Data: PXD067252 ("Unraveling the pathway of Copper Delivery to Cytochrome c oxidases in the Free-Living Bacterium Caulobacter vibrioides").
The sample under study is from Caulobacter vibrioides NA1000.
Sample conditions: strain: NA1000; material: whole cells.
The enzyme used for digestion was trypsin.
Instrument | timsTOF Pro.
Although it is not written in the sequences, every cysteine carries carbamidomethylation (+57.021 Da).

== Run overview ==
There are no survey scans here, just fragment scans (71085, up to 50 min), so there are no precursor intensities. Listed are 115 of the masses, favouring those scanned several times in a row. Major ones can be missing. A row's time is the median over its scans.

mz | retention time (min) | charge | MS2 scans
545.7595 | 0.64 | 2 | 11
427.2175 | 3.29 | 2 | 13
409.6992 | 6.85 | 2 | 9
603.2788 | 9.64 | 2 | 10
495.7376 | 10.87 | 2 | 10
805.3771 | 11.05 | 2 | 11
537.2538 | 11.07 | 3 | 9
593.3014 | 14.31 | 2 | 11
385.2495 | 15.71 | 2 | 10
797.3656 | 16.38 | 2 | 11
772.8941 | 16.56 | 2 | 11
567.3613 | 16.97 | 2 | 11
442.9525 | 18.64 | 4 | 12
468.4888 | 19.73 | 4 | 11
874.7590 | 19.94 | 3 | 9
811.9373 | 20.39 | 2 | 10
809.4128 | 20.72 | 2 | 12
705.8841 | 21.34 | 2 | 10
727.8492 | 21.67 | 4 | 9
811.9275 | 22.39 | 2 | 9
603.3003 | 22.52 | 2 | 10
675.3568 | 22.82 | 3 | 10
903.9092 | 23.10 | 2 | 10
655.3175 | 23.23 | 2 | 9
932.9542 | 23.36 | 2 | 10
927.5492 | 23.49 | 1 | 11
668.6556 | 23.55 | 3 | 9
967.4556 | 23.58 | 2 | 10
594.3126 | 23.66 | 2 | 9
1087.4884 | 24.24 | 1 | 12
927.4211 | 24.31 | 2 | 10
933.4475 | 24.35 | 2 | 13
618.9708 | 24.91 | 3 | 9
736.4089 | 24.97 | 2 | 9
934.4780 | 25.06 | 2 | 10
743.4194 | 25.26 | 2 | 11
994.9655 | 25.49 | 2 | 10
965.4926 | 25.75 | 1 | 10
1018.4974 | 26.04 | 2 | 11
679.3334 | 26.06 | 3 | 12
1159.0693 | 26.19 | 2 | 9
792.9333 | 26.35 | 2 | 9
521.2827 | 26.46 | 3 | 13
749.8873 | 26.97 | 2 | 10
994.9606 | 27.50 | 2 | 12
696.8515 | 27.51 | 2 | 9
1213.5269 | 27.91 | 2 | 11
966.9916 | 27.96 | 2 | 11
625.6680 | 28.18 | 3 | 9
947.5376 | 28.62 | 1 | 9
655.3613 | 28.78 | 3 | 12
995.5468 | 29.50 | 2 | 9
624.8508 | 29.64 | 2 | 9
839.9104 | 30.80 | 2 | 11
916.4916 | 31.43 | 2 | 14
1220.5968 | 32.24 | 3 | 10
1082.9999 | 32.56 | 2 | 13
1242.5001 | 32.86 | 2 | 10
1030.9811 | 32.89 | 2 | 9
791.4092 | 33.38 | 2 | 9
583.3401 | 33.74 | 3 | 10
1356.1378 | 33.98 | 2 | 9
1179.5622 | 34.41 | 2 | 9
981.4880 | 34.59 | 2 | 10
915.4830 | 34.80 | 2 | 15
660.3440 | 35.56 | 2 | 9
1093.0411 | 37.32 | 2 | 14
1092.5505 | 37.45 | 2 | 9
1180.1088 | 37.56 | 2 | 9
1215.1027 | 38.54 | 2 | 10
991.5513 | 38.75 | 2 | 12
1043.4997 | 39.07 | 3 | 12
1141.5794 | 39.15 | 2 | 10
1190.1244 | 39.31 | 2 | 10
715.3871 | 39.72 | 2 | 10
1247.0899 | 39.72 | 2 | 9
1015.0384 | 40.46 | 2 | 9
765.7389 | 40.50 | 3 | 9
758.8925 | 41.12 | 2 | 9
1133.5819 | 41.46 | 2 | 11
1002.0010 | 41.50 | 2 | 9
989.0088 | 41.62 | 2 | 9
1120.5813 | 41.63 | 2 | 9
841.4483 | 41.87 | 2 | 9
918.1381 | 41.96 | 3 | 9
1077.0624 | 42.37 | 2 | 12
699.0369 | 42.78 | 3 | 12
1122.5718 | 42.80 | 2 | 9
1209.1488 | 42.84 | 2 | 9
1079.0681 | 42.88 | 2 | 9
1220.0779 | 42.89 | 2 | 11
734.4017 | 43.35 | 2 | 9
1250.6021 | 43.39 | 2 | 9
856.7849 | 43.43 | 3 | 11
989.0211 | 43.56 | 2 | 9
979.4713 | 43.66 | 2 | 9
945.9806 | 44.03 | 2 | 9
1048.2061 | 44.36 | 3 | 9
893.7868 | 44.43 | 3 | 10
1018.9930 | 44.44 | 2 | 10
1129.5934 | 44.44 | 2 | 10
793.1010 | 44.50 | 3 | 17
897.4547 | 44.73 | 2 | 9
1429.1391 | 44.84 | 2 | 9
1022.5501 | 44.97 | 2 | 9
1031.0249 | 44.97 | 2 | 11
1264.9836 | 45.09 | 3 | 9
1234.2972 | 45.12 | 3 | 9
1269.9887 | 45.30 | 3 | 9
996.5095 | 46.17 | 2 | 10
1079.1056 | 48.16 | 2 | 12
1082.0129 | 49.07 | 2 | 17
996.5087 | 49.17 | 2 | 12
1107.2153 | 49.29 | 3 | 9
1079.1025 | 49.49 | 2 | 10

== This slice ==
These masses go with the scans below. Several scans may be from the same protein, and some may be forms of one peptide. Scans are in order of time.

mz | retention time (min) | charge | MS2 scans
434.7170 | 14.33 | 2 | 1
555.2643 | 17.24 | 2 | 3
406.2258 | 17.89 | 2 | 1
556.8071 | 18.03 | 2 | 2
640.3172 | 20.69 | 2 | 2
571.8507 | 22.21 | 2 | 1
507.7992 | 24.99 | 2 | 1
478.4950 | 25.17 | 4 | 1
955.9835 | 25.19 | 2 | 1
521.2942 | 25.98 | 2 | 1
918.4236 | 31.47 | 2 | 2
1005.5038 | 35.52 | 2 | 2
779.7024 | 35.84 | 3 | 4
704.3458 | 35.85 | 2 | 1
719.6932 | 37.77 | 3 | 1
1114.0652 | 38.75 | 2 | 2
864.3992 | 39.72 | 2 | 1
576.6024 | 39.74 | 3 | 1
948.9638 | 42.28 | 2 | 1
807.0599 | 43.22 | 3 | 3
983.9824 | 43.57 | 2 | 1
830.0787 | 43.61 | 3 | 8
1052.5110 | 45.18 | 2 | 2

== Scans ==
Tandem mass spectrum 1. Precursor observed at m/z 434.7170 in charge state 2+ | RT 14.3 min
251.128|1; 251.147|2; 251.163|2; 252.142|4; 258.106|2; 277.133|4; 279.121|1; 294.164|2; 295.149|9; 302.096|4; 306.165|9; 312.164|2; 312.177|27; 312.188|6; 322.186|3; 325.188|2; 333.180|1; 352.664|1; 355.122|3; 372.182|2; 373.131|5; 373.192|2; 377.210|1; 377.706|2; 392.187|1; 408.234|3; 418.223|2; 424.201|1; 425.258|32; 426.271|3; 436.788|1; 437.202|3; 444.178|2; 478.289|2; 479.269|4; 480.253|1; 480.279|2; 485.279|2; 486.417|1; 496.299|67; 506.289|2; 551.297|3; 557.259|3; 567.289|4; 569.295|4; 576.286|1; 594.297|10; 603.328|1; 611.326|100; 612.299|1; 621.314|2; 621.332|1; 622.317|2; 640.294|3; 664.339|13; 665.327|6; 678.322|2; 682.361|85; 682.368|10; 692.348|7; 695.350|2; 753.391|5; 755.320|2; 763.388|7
Putative peptide: DAADAIHR - 99%
Source protein: Glutamate synthase (NADPH) small chain GltD (gltD, A0A0H3CCY2)
Peak identities: 258.106 b(3) | 294.164 y(2)-H2O | 295.149 y(2)-NH3 | 306.165 y(5)^2+ | 312.177 y(2) | 322.186 int(AIH) | 355.122 b(4)-H2O | 373.131 b(4) | 377.210 y(7)^2+ | 408.234 y(3)-NH3 | 425.258 y(3) | 444.178 b(5) | 478.289 y(4)-H2O | 479.269 y(4)-NH3 | 496.299 y(4) | 557.259 b(6) | 594.297 y(5)-NH3 | 611.326 y(5) | 664.339 y(6)-H2O | 665.327 y(6)-NH3 | 682.361 y(6) | 753.391 y(7)

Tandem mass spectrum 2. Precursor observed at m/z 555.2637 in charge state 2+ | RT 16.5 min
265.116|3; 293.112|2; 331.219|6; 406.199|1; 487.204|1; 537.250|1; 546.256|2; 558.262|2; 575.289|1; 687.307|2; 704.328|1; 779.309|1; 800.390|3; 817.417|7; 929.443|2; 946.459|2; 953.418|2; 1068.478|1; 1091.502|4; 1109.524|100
Putative peptide: YELEEDRR - 99%
Source protein: Cold shock protein (cspC, D9HP82)
Peak identities: 265.116 a(2) | 293.112 b(2) | 331.219 y(2) | 406.199 b(3) | 487.204 int(LEED) | 546.256 precursor-H2O^2+ | 558.262 y(4)-NH3 | 575.289 y(4) | 687.307 y(5)-NH3 | 704.328 y(5) | 779.309 b(6) | 800.390 y(6)-NH3 | 817.417 y(6) | 929.443 y(7)-NH3 | 946.459 y(7) | 1109.524 precursor

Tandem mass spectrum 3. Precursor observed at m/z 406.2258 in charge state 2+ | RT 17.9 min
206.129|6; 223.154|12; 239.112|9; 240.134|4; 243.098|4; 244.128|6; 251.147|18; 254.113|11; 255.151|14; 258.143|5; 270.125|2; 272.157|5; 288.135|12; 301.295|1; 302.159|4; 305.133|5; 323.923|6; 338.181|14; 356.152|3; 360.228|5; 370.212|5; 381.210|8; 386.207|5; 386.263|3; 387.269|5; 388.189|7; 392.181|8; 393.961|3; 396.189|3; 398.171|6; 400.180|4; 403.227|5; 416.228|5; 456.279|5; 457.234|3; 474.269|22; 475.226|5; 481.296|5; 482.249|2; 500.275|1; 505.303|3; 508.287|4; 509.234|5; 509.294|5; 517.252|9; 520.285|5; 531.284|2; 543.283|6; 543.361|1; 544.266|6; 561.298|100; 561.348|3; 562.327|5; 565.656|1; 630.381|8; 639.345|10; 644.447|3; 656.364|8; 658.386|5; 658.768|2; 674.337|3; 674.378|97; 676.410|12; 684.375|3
Putative peptide: HISAVER - 98%
Source protein: Cold shock protein (cspC, D9HP82)
Peak identities: 223.154 a(2) | 240.134 int(SAV-H2O) | 251.147 b(2) | 258.143 int(SAV) | 338.181 b(3) | 386.207 y(3)-NH3 | 403.227 y(3) | 457.234 y(4)-NH3 | 474.269 y(4) | 508.287 b(5) | 543.283 y(5)-H2O | 544.266 y(5)-NH3 | 561.298 y(5) | 656.364 y(6)-H2O | 674.378 y(6)

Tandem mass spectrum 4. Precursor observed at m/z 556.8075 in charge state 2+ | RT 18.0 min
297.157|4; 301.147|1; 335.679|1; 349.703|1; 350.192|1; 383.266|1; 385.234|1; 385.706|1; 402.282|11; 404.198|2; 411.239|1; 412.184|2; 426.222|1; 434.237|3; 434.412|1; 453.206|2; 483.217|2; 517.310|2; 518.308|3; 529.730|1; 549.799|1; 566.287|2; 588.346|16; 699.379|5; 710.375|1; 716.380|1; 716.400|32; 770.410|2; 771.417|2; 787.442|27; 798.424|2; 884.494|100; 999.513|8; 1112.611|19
Putative peptide: LDPAQADKVR - 99%
Source protein: ATP phosphoribosyltransferase regulatory subunit (CCNA_03627, A0A0H3CDV1)
Peak identities: 297.157 int(PAQ) | 349.703 y(6)-H2O^2+ | 350.192 y(6)-NH3^2+ | 385.706 y(7)-NH3^2+ | 402.282 y(3) | 412.184 int(DPAQ) | 434.237 y(8)-NH3^2+ | 483.217 int(PAQAD) | 517.310 y(4) | 588.346 y(5) | 699.379 y(6)-NH3 | 716.400 y(6) | 770.410 y(7)-NH3 | 787.442 y(7) | 884.494 y(8) | 999.513 y(9) | 1112.611 precursor

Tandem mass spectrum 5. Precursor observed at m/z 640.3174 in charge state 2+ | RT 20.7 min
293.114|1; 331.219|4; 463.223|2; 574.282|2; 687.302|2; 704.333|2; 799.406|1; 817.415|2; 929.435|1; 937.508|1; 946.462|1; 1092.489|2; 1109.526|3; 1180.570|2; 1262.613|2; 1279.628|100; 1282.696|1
Against scan 2, the neutral mass is about 170.11 Da heavier. Shared peaks include that scan's y(2), y(5), y(6) and y(7). Moved by the same mass: that scan's b(2) to 463.223 (b(4) here).
Putative peptide: VAYELEEDRR - 99%
Source protein: Cold shock protein (cspC, D9HP82)
Peak identities: 331.219 y(2) | 463.223 b(4) | 687.302 y(5)-NH3 | 704.333 y(5) | 799.406 y(6)-H2O | 817.415 y(6) | 929.435 y(7)-NH3 | 946.462 y(7) | 1092.489 y(8)-NH3 | 1109.526 y(8) | 1180.570 y(9) | 1279.628 precursor

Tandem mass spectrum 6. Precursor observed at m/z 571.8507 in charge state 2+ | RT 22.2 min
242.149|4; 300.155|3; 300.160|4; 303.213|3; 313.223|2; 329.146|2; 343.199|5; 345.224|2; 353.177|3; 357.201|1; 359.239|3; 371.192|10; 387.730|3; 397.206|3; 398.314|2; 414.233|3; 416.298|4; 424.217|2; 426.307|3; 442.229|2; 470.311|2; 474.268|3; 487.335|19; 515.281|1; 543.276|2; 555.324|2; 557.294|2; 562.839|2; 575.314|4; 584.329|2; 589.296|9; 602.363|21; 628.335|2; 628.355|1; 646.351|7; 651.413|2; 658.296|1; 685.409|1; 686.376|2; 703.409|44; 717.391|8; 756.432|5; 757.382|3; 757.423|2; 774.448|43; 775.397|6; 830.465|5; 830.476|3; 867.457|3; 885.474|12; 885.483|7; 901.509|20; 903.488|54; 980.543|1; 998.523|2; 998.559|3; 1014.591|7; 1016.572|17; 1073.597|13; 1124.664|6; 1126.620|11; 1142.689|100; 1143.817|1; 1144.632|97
Putative peptide: KLALKDEIGR - 90%
Source protein: Conserved coiled-coil domain protein (CCNA_03397, A0A0H3CBH5)
Peak identities: 313.223 b(3) | 345.224 y(3) | 398.314 a(4) | 426.307 b(4) | 474.268 y(4) | 562.839 precursor-H2O^2+ | 589.296 y(5) | 651.413 b(6)-H2O | 717.391 y(6) | 830.476 y(7) | 901.509 y(8) | 1014.591 y(9) | 1142.689 precursor
Probably co-isolated: AGIEATDALRK [z=2] - 242.149 b(3) | 303.213 y(2) | 371.192 b(4) | 416.298 y(3) | 442.229 b(5) | 487.335 y(4) | 543.276 b(6) | 602.363 y(5) | 703.409 y(6) | 774.448 y(7) | 903.488 y(8) | 998.523 b(10) | 1016.572 y(9) | 1073.597 y(10)

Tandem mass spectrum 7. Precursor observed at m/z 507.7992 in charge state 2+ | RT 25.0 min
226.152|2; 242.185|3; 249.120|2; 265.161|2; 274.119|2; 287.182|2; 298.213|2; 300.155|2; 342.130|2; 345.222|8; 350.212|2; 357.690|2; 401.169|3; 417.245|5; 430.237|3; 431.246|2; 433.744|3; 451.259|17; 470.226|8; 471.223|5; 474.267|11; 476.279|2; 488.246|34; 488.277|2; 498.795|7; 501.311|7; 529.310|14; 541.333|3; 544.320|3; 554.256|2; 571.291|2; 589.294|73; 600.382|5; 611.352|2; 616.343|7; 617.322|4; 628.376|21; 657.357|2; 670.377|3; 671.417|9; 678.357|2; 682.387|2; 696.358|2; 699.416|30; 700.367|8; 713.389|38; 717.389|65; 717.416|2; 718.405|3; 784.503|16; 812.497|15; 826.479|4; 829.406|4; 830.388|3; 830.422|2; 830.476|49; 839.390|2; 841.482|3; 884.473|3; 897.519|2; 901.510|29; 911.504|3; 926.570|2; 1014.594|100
Against scan 6, the neutral mass is about 128.10 Da lighter. Recurring here: scan 6's y(3), y(4), y(5), y(6), y(7) and y(8). Shifted by that mass: that scan's b(4) to 298.213 (b(3) here).
Putative peptide: LALKDEIGR - 99%
Source protein: Conserved coiled-coil domain protein (CCNA_03397, A0A0H3CBH5)
Peak identities: 242.185 int(LK) | 298.213 b(3) | 300.155 int(EIG) | 345.222 y(3) | 451.259 y(8)^2+ | 474.267 y(4) | 498.795 precursor-H2O^2+ | 541.333 b(5) | 589.294 y(5) | 670.377 b(6) | 700.367 y(6)-NH3 | 717.389 y(6) | 830.476 y(7) | 901.510 y(8) | 1014.594 precursor

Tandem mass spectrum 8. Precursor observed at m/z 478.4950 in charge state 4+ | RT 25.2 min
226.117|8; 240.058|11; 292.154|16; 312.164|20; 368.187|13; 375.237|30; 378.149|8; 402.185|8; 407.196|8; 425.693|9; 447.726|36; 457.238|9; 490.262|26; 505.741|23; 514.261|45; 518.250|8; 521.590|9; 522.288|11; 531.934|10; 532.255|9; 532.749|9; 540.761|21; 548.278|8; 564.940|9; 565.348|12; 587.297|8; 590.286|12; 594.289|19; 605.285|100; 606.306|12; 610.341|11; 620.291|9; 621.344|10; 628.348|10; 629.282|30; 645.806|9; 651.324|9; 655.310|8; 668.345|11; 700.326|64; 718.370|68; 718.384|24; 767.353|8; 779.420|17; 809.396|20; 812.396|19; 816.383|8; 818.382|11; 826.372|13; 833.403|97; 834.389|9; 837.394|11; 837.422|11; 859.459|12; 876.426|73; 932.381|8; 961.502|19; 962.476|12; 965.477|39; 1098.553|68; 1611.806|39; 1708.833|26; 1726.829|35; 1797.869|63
Putative peptide: LADLREDHKDLDDSIR - 99%
Source protein: Conserved coiled-coil domain protein (CCNA_03397, A0A0H3CBH5)
Peak identities: 375.237 y(3) | 490.262 y(4) | 514.261 int(DLRE) | 605.285 y(5) | 718.370 y(6) | 812.396 b(14)^2+ | 816.383 y(7)-NH3 | 833.403 y(7) | 961.502 y(8) | 1098.553 y(9) | 1611.806 y(13) | 1708.833 y(14)-H2O | 1726.829 y(14) | 1797.869 y(15)

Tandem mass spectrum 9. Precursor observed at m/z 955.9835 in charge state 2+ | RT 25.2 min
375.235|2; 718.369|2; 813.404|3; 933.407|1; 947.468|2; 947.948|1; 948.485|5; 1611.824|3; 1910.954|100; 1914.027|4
Same neutral mass as scan 8, in a different charge state and at about the same time. Shared peaks include that scan's y(3), y(6) and y(13).
Putative peptide: LADLREDHKDLDDSIR - 90%
Source protein: Conserved coiled-coil domain protein (CCNA_03397, A0A0H3CBH5)
Peak identities: 375.235 y(3) | 718.369 y(6) | 813.404 b(7) | 947.468 precursor-NH3^2+ | 1611.824 y(13) | 1910.954 precursor

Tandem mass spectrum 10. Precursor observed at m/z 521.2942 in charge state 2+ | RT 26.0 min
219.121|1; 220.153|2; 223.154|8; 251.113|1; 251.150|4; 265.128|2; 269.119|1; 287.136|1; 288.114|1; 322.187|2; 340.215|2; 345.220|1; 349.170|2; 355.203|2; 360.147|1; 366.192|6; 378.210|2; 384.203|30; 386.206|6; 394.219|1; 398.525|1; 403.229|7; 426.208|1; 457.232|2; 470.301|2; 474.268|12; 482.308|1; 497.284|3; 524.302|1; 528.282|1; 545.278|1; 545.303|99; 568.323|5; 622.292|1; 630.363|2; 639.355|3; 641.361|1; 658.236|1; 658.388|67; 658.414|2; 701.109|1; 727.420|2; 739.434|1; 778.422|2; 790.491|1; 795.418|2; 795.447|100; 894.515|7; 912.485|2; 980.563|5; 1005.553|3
Putative peptide: FVHIAAVER - 99%
Source protein: Cold shock protein (cspC, D9HP82)
Peak identities: 223.154 int(HI-CO) | 251.150 int(HI) | 287.136 y(2)-NH3 | 322.187 int(HIA) | 366.192 b(3)-H2O | 384.203 b(3) | 386.206 y(3)-NH3 | 403.229 y(3) | 474.268 y(4) | 497.284 b(4) | 528.282 y(5)-NH3 | 545.303 y(5) | 568.323 b(5) | 639.355 b(6) | 641.361 y(6)-NH3 | 658.388 y(6) | 778.422 y(7)-NH3 | 795.447 y(7) | 894.515 y(8)

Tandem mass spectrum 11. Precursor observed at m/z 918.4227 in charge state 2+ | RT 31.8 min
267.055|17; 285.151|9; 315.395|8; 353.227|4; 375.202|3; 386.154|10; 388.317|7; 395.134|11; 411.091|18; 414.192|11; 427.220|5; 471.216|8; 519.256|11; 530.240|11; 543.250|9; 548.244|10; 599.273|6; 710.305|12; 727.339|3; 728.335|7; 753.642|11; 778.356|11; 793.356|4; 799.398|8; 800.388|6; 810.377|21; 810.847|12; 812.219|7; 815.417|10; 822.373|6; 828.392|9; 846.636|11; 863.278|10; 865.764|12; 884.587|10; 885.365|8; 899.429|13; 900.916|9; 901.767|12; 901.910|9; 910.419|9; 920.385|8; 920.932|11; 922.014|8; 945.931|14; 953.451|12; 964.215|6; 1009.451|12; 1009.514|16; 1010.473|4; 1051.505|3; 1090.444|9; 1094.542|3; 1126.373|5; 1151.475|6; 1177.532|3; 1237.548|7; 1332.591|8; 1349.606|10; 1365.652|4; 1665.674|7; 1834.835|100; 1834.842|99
Putative peptide: GLNEGQQ(deam)VGYELEQDR - 60% or none of these - 40%
Source protein: Cold shock protein (cspC, D9HP82), if the peptide is right
Peak identities: 285.151 b(3) | 414.192 b(4) | 471.216 b(5) | 599.273 b(6) | 710.305 b(7)-H2O | 728.335 b(7) | 810.377 b(8)-NH3 | 1009.451 y(8) | 1237.548 y(10) | 1365.652 y(11)

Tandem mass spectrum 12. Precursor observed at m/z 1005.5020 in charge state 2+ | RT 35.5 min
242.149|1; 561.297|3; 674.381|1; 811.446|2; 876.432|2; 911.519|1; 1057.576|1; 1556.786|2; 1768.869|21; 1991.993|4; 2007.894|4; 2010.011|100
Putative peptide: IQPDNGGGDVFVHISAVER - 90%
Source protein: Cold shock protein (cspC, D9HP82)
Peak identities: 242.149 b(2) | 561.297 y(5) | 674.381 y(6) | 811.446 y(7) | 1057.576 y(9) | 1556.786 y(15) | 1768.869 y(17) | 2010.011 precursor

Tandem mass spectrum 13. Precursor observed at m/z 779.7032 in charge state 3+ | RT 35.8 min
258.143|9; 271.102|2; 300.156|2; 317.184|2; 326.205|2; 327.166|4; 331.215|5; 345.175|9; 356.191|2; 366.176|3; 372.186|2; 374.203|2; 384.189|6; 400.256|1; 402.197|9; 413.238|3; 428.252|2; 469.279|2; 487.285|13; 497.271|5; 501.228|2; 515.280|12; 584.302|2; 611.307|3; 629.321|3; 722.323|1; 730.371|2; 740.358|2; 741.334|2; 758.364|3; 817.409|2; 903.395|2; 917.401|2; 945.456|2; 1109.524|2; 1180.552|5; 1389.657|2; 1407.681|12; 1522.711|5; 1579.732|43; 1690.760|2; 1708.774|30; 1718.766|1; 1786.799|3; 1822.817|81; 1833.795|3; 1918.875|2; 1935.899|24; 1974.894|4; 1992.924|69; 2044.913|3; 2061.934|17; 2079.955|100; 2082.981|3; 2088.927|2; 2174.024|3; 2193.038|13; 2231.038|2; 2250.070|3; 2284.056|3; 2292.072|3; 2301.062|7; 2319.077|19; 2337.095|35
Compared with scan 5, this peptide measures about 1057.47 Da heavier. Shared peaks include that scan's y(2), y(6), y(8) and y(9).
Putative peptide: SGLSGLNEGDQVAYELEEDRR - 99%
Source protein: Cold shock protein (cspC, D9HP82)
Peak identities: 258.143 b(3) | 317.184 a(4) | 327.166 b(4)-H2O | 331.215 y(2) | 345.175 b(4) | 372.186 int(SGLN) | 374.203 a(5) | 384.189 b(5)-H2O | 402.197 b(5) | 487.285 a(6) | 497.271 b(6)-H2O | 515.280 b(6) | 611.307 b(7)-H2O | 629.321 b(7) | 730.371 a(8) | 740.358 b(8)-H2O | 741.334 b(8)-NH3 | 758.364 b(8) | 817.409 y(6) | 903.395 y(15)-NH3^2+ | 1109.524 y(8) | 1180.552 y(9) | 1389.657 y(11)-H2O | 1407.681 y(11) | 1522.711 y(12) | 1579.732 y(13) | 1690.760 y(14)-H2O | 1708.774 y(14) | 1822.817 y(15) | 1918.875 y(16)-NH3 | 1935.899 y(16) | 1974.894 y(17)-H2O | 1992.924 y(17) | 2061.934 y(18)-H2O | 2079.955 y(18) | 2193.038 y(19) | 2250.070 y(20) | 2337.095 precursor

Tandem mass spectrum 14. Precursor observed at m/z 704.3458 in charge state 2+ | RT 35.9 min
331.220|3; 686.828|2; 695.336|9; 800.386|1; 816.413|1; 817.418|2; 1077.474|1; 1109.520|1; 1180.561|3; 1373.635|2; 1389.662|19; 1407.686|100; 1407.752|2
Against scan 5, the neutral mass is about 128.06 Da heavier. Recurring here: that scan's y(2), y(6), y(8) and y(9).
Putative peptide: QVAYELEEDRR - 90%
Source protein: Cold shock protein (cspC, D9HP82)
Peak identities: 331.220 y(2) | 695.336 precursor-H2O^2+ | 800.386 y(6)-NH3 | 817.418 y(6) | 1077.474 b(9) | 1109.520 y(8) | 1180.561 y(9) | 1407.686 precursor

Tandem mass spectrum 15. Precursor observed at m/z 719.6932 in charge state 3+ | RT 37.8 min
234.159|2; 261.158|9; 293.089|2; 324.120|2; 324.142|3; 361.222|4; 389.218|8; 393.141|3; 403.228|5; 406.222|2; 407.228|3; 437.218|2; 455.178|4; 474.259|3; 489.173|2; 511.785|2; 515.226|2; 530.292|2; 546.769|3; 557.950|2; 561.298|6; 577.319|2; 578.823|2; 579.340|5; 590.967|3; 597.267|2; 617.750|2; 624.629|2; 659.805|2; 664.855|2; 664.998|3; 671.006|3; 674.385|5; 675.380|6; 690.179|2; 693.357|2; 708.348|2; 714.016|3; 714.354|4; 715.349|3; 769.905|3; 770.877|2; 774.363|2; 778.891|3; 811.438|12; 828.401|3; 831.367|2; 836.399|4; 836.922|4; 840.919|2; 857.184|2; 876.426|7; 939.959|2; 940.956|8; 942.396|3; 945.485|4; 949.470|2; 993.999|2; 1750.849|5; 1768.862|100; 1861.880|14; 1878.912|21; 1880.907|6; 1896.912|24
Relative to scan 12, this peptide measures about 147.07 Da heavier. Recurring here: scan 12's y(5), y(6), y(7) and y(17). Moved by the same mass: that scan's b(2) to 389.218 (b(3) here).
Putative peptide: FIQPDNGGGDVFVHISAVER - 99%
Source protein: Cold shock protein (cspC, D9HP82)
Peak identities: 261.158 b(2) | 361.222 a(3) | 389.218 b(3) | 403.228 y(3) | 406.222 y(7)^2+ | 474.259 y(4) | 561.298 y(5) | 578.823 y(10)^2+ | 664.855 y(12)^2+ | 674.385 y(6) | 693.357 y(13)^2+ | 714.016 precursor-NH3^3+ | 714.354 precursor-NH3^3+ isotope | 715.349 b(6) | 778.891 y(15)^2+ | 811.438 y(7) | 836.399 y(16)^2+ | 876.426 y(17)-NH3^2+ | 939.959 y(18)-H2O^2+ | 1750.849 y(17)-H2O | 1768.862 y(17) | 1878.912 y(18)-H2O | 1896.912 y(18)

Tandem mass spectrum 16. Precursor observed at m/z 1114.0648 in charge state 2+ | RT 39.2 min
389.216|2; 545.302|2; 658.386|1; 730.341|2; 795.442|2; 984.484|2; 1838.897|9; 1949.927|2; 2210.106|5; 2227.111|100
Relative to scan 10, this peptide measures about 1185.54 Da heavier. Shared peaks include that scan's y(5), y(6) and y(7).
Putative peptide: FIQPEDGGQDVFVHIAAVER - 90%
Source protein: Cold shock protein (cspC, D9HP82)
Peak identities: 389.216 b(3) | 545.302 y(5) | 658.386 y(6) | 730.341 b(6) | 795.442 y(7) | 1838.897 y(17) | 1949.927 y(18)-NH3 | 2227.111 precursor

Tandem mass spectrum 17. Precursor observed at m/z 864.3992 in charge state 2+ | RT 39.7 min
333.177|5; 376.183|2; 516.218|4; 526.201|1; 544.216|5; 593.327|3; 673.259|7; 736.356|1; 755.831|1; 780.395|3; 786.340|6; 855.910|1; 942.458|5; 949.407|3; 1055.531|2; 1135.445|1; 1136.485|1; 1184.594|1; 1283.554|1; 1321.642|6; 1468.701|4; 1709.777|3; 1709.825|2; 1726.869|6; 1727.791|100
Putative peptide: SGDFHEIYADFIDAK - 99%
Source protein: Glutamate synthase (NADPH) small chain GltD (gltD, A0A0H3CCY2)
Peak identities: 333.177 y(3) | 516.218 a(5) | 526.201 b(5)-H2O | 544.216 b(5) | 593.327 y(5) | 673.259 b(6) | 755.831 b(13)^2+ | 786.340 b(7) | 942.458 y(8) | 949.407 b(8) | 1055.531 y(9) | 1184.594 y(10) | 1321.642 y(11) | 1468.701 y(12) | 1727.791 precursor

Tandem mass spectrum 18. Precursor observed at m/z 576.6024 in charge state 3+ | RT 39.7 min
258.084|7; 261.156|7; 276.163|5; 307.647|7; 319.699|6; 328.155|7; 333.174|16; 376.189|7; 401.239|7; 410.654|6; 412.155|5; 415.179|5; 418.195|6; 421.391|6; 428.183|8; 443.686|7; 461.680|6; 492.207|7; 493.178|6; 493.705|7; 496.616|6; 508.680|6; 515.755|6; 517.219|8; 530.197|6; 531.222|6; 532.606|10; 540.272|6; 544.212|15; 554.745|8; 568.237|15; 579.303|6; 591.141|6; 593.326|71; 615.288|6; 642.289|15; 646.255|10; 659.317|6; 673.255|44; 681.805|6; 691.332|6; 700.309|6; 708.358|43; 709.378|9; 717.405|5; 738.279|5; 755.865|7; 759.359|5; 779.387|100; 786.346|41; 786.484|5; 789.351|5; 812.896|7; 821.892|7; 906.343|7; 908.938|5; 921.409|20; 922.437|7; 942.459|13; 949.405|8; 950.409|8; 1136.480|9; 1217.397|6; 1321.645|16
Same neutral mass as scan 17, in a different charge state and at about the same time. The peaks in common include that scan's b(5), b(6), b(7), b(8), y(3), y(5), y(8) and y(11).
Putative peptide: SGDFHEIYADFIDAK - 99%
Source protein: Glutamate synthase (NADPH) small chain GltD (gltD, A0A0H3CCY2)
Peak identities: 333.174 y(3) | 376.189 int(DFI) | 544.212 b(5) | 568.237 b(10)^2+ | 593.326 y(5) | 673.255 b(6) | 691.332 y(6)-NH3 | 708.358 y(6) | 779.387 y(7) | 786.346 b(7) | 921.409 a(8) | 942.459 y(8) | 949.405 b(8) | 950.409 b(8) isotope | 1321.645 y(11)

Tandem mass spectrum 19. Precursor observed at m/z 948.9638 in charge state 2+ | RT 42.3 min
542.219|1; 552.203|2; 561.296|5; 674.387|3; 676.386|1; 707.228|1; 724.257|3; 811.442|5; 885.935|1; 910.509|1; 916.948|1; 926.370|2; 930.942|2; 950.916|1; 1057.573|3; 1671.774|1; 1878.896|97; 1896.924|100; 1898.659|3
Relative to scan 12, the neutral mass is about 113.08 Da lighter. Shared peaks include that scan's y(5), y(6), y(7) and y(9).
Putative peptide: QPDNGGGDVFVHISAVER - 90%
Source protein: Cold shock protein (cspC, D9HP82)
Peak identities: 552.203 b(6)-NH3 | 561.296 y(5) | 674.387 y(6) | 724.257 b(8)-NH3 | 811.442 y(7) | 910.509 y(8) | 1057.573 y(9) | 1896.924 precursor

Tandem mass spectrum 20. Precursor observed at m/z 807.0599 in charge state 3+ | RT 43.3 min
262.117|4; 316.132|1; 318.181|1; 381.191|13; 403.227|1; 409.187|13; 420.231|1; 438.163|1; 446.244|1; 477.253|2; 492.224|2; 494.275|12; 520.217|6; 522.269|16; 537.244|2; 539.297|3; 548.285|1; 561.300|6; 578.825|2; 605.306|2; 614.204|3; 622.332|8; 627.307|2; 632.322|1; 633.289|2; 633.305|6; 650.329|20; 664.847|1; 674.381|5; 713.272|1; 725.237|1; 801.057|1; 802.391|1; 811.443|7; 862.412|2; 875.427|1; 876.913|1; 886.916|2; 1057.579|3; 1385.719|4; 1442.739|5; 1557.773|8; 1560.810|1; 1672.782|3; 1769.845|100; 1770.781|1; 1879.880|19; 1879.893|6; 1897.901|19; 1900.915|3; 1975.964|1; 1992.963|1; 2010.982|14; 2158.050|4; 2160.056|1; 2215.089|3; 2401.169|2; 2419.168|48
Compared with scan 15, this peptide measures about 262.10 Da heavier. Recurring here: scan 15's y(3), y(5), y(6), y(7), y(10)^2+ and y(12)^2+.
Putative peptide: GFGFIQPDN(deam)GGGDVFVHISAVER - 99%
Source protein: Cold shock protein (cspC, D9HP82)
Peak identities: 262.117 b(3) | 318.181 int(GFI) | 381.191 a(4) | 403.227 y(3) | 409.187 b(4) | 494.275 a(5) | 522.269 b(5) | 561.300 y(5) | 578.825 y(10)^2+ | 622.332 a(6) | 632.322 b(6)-H2O | 633.305 b(6)-NH3 | 650.329 b(6) | 664.847 y(12)^2+ | 674.381 y(6) | 801.057 precursor-H2O^3+ | 811.443 y(7) | 862.412 b(8) | 876.913 y(17)-NH3^2+ | 1057.579 y(9) | 1385.719 y(13) | 1442.739 y(14) | 1557.773 y(15) | 1672.782 y(16) | 1769.845 y(17) | 1879.893 y(18)-H2O | 1897.901 y(18) | 1992.963 y(19)-H2O | 2010.982 y(19) | 2158.050 y(20) | 2215.089 y(21) | 2419.168 precursor

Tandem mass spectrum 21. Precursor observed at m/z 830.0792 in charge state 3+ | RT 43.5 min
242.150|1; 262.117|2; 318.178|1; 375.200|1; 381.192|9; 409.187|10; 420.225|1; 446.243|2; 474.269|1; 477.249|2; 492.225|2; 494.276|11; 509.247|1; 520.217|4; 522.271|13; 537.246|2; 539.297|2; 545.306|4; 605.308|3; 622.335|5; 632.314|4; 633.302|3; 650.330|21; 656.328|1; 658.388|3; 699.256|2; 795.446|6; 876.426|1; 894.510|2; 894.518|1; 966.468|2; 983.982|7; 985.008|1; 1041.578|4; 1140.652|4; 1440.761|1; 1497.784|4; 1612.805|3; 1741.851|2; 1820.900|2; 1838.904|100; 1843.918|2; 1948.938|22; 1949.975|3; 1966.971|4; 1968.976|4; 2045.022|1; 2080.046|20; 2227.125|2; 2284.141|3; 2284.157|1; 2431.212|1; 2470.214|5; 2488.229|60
Compared with scan 16, this peptide measures about 261.10 Da heavier. The peaks in common include that scan's y(5), y(6), y(7) and y(17). Moved by the same mass: scan 16's b(3) to 650.330 (b(6) here).
Putative peptide: GFGFIQPEDGGQDVFVHIAAVER - 99%
Source protein: Cold shock protein (cspC, D9HP82)
Peak identities: 242.150 int(IQ) | 262.117 b(3) | 381.192 a(4) | 409.187 b(4) | 446.243 int(GFIQ) | 474.269 y(4) | 494.276 a(5) | 522.271 b(5) | 545.306 y(5) | 622.335 a(6) | 632.314 b(6)-H2O | 633.302 b(6)-NH3 | 650.330 b(6) | 658.388 y(6) | 795.446 y(7) | 876.426 b(8) | 894.518 y(8) | 983.982 y(18)^2+ | 1041.578 y(9) | 1140.652 y(10) | 1440.761 y(13) | 1497.784 y(14) | 1612.805 y(15) | 1741.851 y(16) | 1820.900 y(17)-H2O | 1838.904 y(17) | 1948.938 y(18)-H2O | 1966.971 y(18) | 2080.046 y(19) | 2227.125 y(20) | 2284.141 y(21) | 2431.212 y(22) | 2488.229 precursor

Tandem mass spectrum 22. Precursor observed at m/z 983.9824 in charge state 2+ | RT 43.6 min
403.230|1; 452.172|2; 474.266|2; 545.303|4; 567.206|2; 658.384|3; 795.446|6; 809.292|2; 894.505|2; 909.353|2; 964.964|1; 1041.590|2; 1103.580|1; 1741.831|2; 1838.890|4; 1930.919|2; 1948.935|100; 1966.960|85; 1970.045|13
Compared with scan 16, the neutral mass is about 260.16 Da lighter. The peaks in common include scan 16's y(5), y(6), y(7) and y(17).
Putative peptide: QPEDGGQDVFVHIAAVER - 90%
Source protein: Cold shock protein (cspC, D9HP82)
Peak identities: 403.230 y(3) | 452.172 b(4)-H2O | 474.266 y(4) | 545.303 y(5) | 567.206 b(6)-NH3 | 658.384 y(6) | 795.446 y(7) | 809.292 b(8)-H2O | 894.505 y(8) | 909.353 b(9)-NH3 | 1041.590 y(9) | 1741.831 y(16) | 1838.890 y(17) | 1966.960 precursor

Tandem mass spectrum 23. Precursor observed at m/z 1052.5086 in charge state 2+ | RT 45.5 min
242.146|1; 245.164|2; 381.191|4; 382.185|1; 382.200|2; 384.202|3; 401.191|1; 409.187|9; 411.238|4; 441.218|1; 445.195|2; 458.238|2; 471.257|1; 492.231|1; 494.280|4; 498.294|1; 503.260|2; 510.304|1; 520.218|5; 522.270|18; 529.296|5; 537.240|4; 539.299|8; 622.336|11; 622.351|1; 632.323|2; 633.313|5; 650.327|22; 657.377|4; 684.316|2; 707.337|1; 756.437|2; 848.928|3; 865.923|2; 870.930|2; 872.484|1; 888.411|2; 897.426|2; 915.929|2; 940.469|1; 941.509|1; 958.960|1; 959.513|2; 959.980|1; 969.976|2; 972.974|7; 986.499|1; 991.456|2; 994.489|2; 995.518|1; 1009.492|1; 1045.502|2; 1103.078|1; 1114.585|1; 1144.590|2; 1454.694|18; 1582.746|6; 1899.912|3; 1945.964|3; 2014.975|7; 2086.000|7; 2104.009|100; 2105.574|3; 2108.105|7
Relative to scan 21, this peptide measures about 384.21 Da lighter. Recurring here: that scan's b(4), b(5) and b(6). Moved by the same mass: scan 21's y(7) to 411.238 (y(4) here), y(8) to 510.304 (y(5) here), y(9) to 657.377 (y(6) here), y(10) to 756.437 (y(7) here), y(17) to 1454.694 (y(14) here).
Putative peptide: GFGFIQPEDGGQDVFVHIAA - 99%
Source protein: Cold shock protein (cspC, D9HP82)
Peak identities: 381.191 a(4) | 384.202 int(FVH) | 409.187 b(4) | 411.238 y(4) | 494.280 a(5) | 510.304 y(5) | 522.270 b(5) | 622.336 a(6) | 632.323 b(6)-H2O | 633.313 b(6)-NH3 | 650.327 b(6) | 657.377 y(6) | 756.437 y(7) | 915.929 b(17)^2+ | 991.456 b(9) | 1454.694 y(14) | 1582.746 y(15) | 1899.912 y(18) | 2014.975 b(19) | 2104.009 precursor

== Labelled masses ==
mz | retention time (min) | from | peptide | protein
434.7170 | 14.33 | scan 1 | DAADAIHR | gltD
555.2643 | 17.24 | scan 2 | YELEEDRR | cspC
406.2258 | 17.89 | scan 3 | HISAVER | cspC
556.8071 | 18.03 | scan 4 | LDPAQADKVR | ATP phosphoribosyltransferase regulatory subunit (A0A0H3CDV1)
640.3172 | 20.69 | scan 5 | VAYELEEDRR | cspC
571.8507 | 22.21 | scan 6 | KLALKDEIGR | Conserved coiled-coil domain protein (A0A0H3CBH5)
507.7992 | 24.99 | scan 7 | LALKDEIGR | Conserved coiled-coil domain protein (A0A0H3CBH5)
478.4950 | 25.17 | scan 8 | LADLREDHKDLDDSIR | Conserved coiled-coil domain protein (A0A0H3CBH5)
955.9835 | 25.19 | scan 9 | LADLREDHKDLDDSIR | Conserved coiled-coil domain protein (A0A0H3CBH5)
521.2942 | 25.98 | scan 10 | FVHIAAVER | cspC
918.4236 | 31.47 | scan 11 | GLNEGQQ(deam)VGYELEQDR (uncertain) | cspC, if the peptide is right
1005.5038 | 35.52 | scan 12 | IQPDNGGGDVFVHISAVER | cspC
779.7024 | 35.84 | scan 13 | SGLSGLNEGDQVAYELEEDRR | cspC
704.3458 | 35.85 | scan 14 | QVAYELEEDRR | cspC
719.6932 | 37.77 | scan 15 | FIQPDNGGGDVFVHISAVER | cspC
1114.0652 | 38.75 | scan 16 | FIQPEDGGQDVFVHIAAVER | cspC
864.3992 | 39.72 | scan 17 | SGDFHEIYADFIDAK | gltD
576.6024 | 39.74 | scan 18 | SGDFHEIYADFIDAK | gltD
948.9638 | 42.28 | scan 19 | QPDNGGGDVFVHISAVER | cspC
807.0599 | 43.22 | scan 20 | GFGFIQPDN(deam)GGGDVFVHISAVER | cspC
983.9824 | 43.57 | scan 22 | QPEDGGQDVFVHIAAVER | cspC
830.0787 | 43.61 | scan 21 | GFGFIQPEDGGQDVFVHIAAVER | cspC
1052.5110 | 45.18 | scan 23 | GFGFIQPEDGGQDVFVHIAA | cspC

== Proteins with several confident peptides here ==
- Scans 1, 17 and 18: 2 peptides of Glutamate synthase (NADPH) small chain GltD (gltD, A0A0H3CCY2). These scans cover residues 25-39 and 460-467 of its 481 residues.
- Scans 2, 3, 5, 10, 12, 13, 14, 15, 16, 19, 20, 21, 22 and 23: 14 peptides of Cold shock protein (cspC, D9HP82). These scans cover residues 14-57 and 121-143 of its 176 residues. Scan 11 may belong here too.
- Scans 6, 7, 8 and 9: 3 peptides of Conserved coiled-coil domain protein (CCNA_03397, A0A0H3CBH5). These scans cover residues 21-36 and 56-65 of its 76 residues.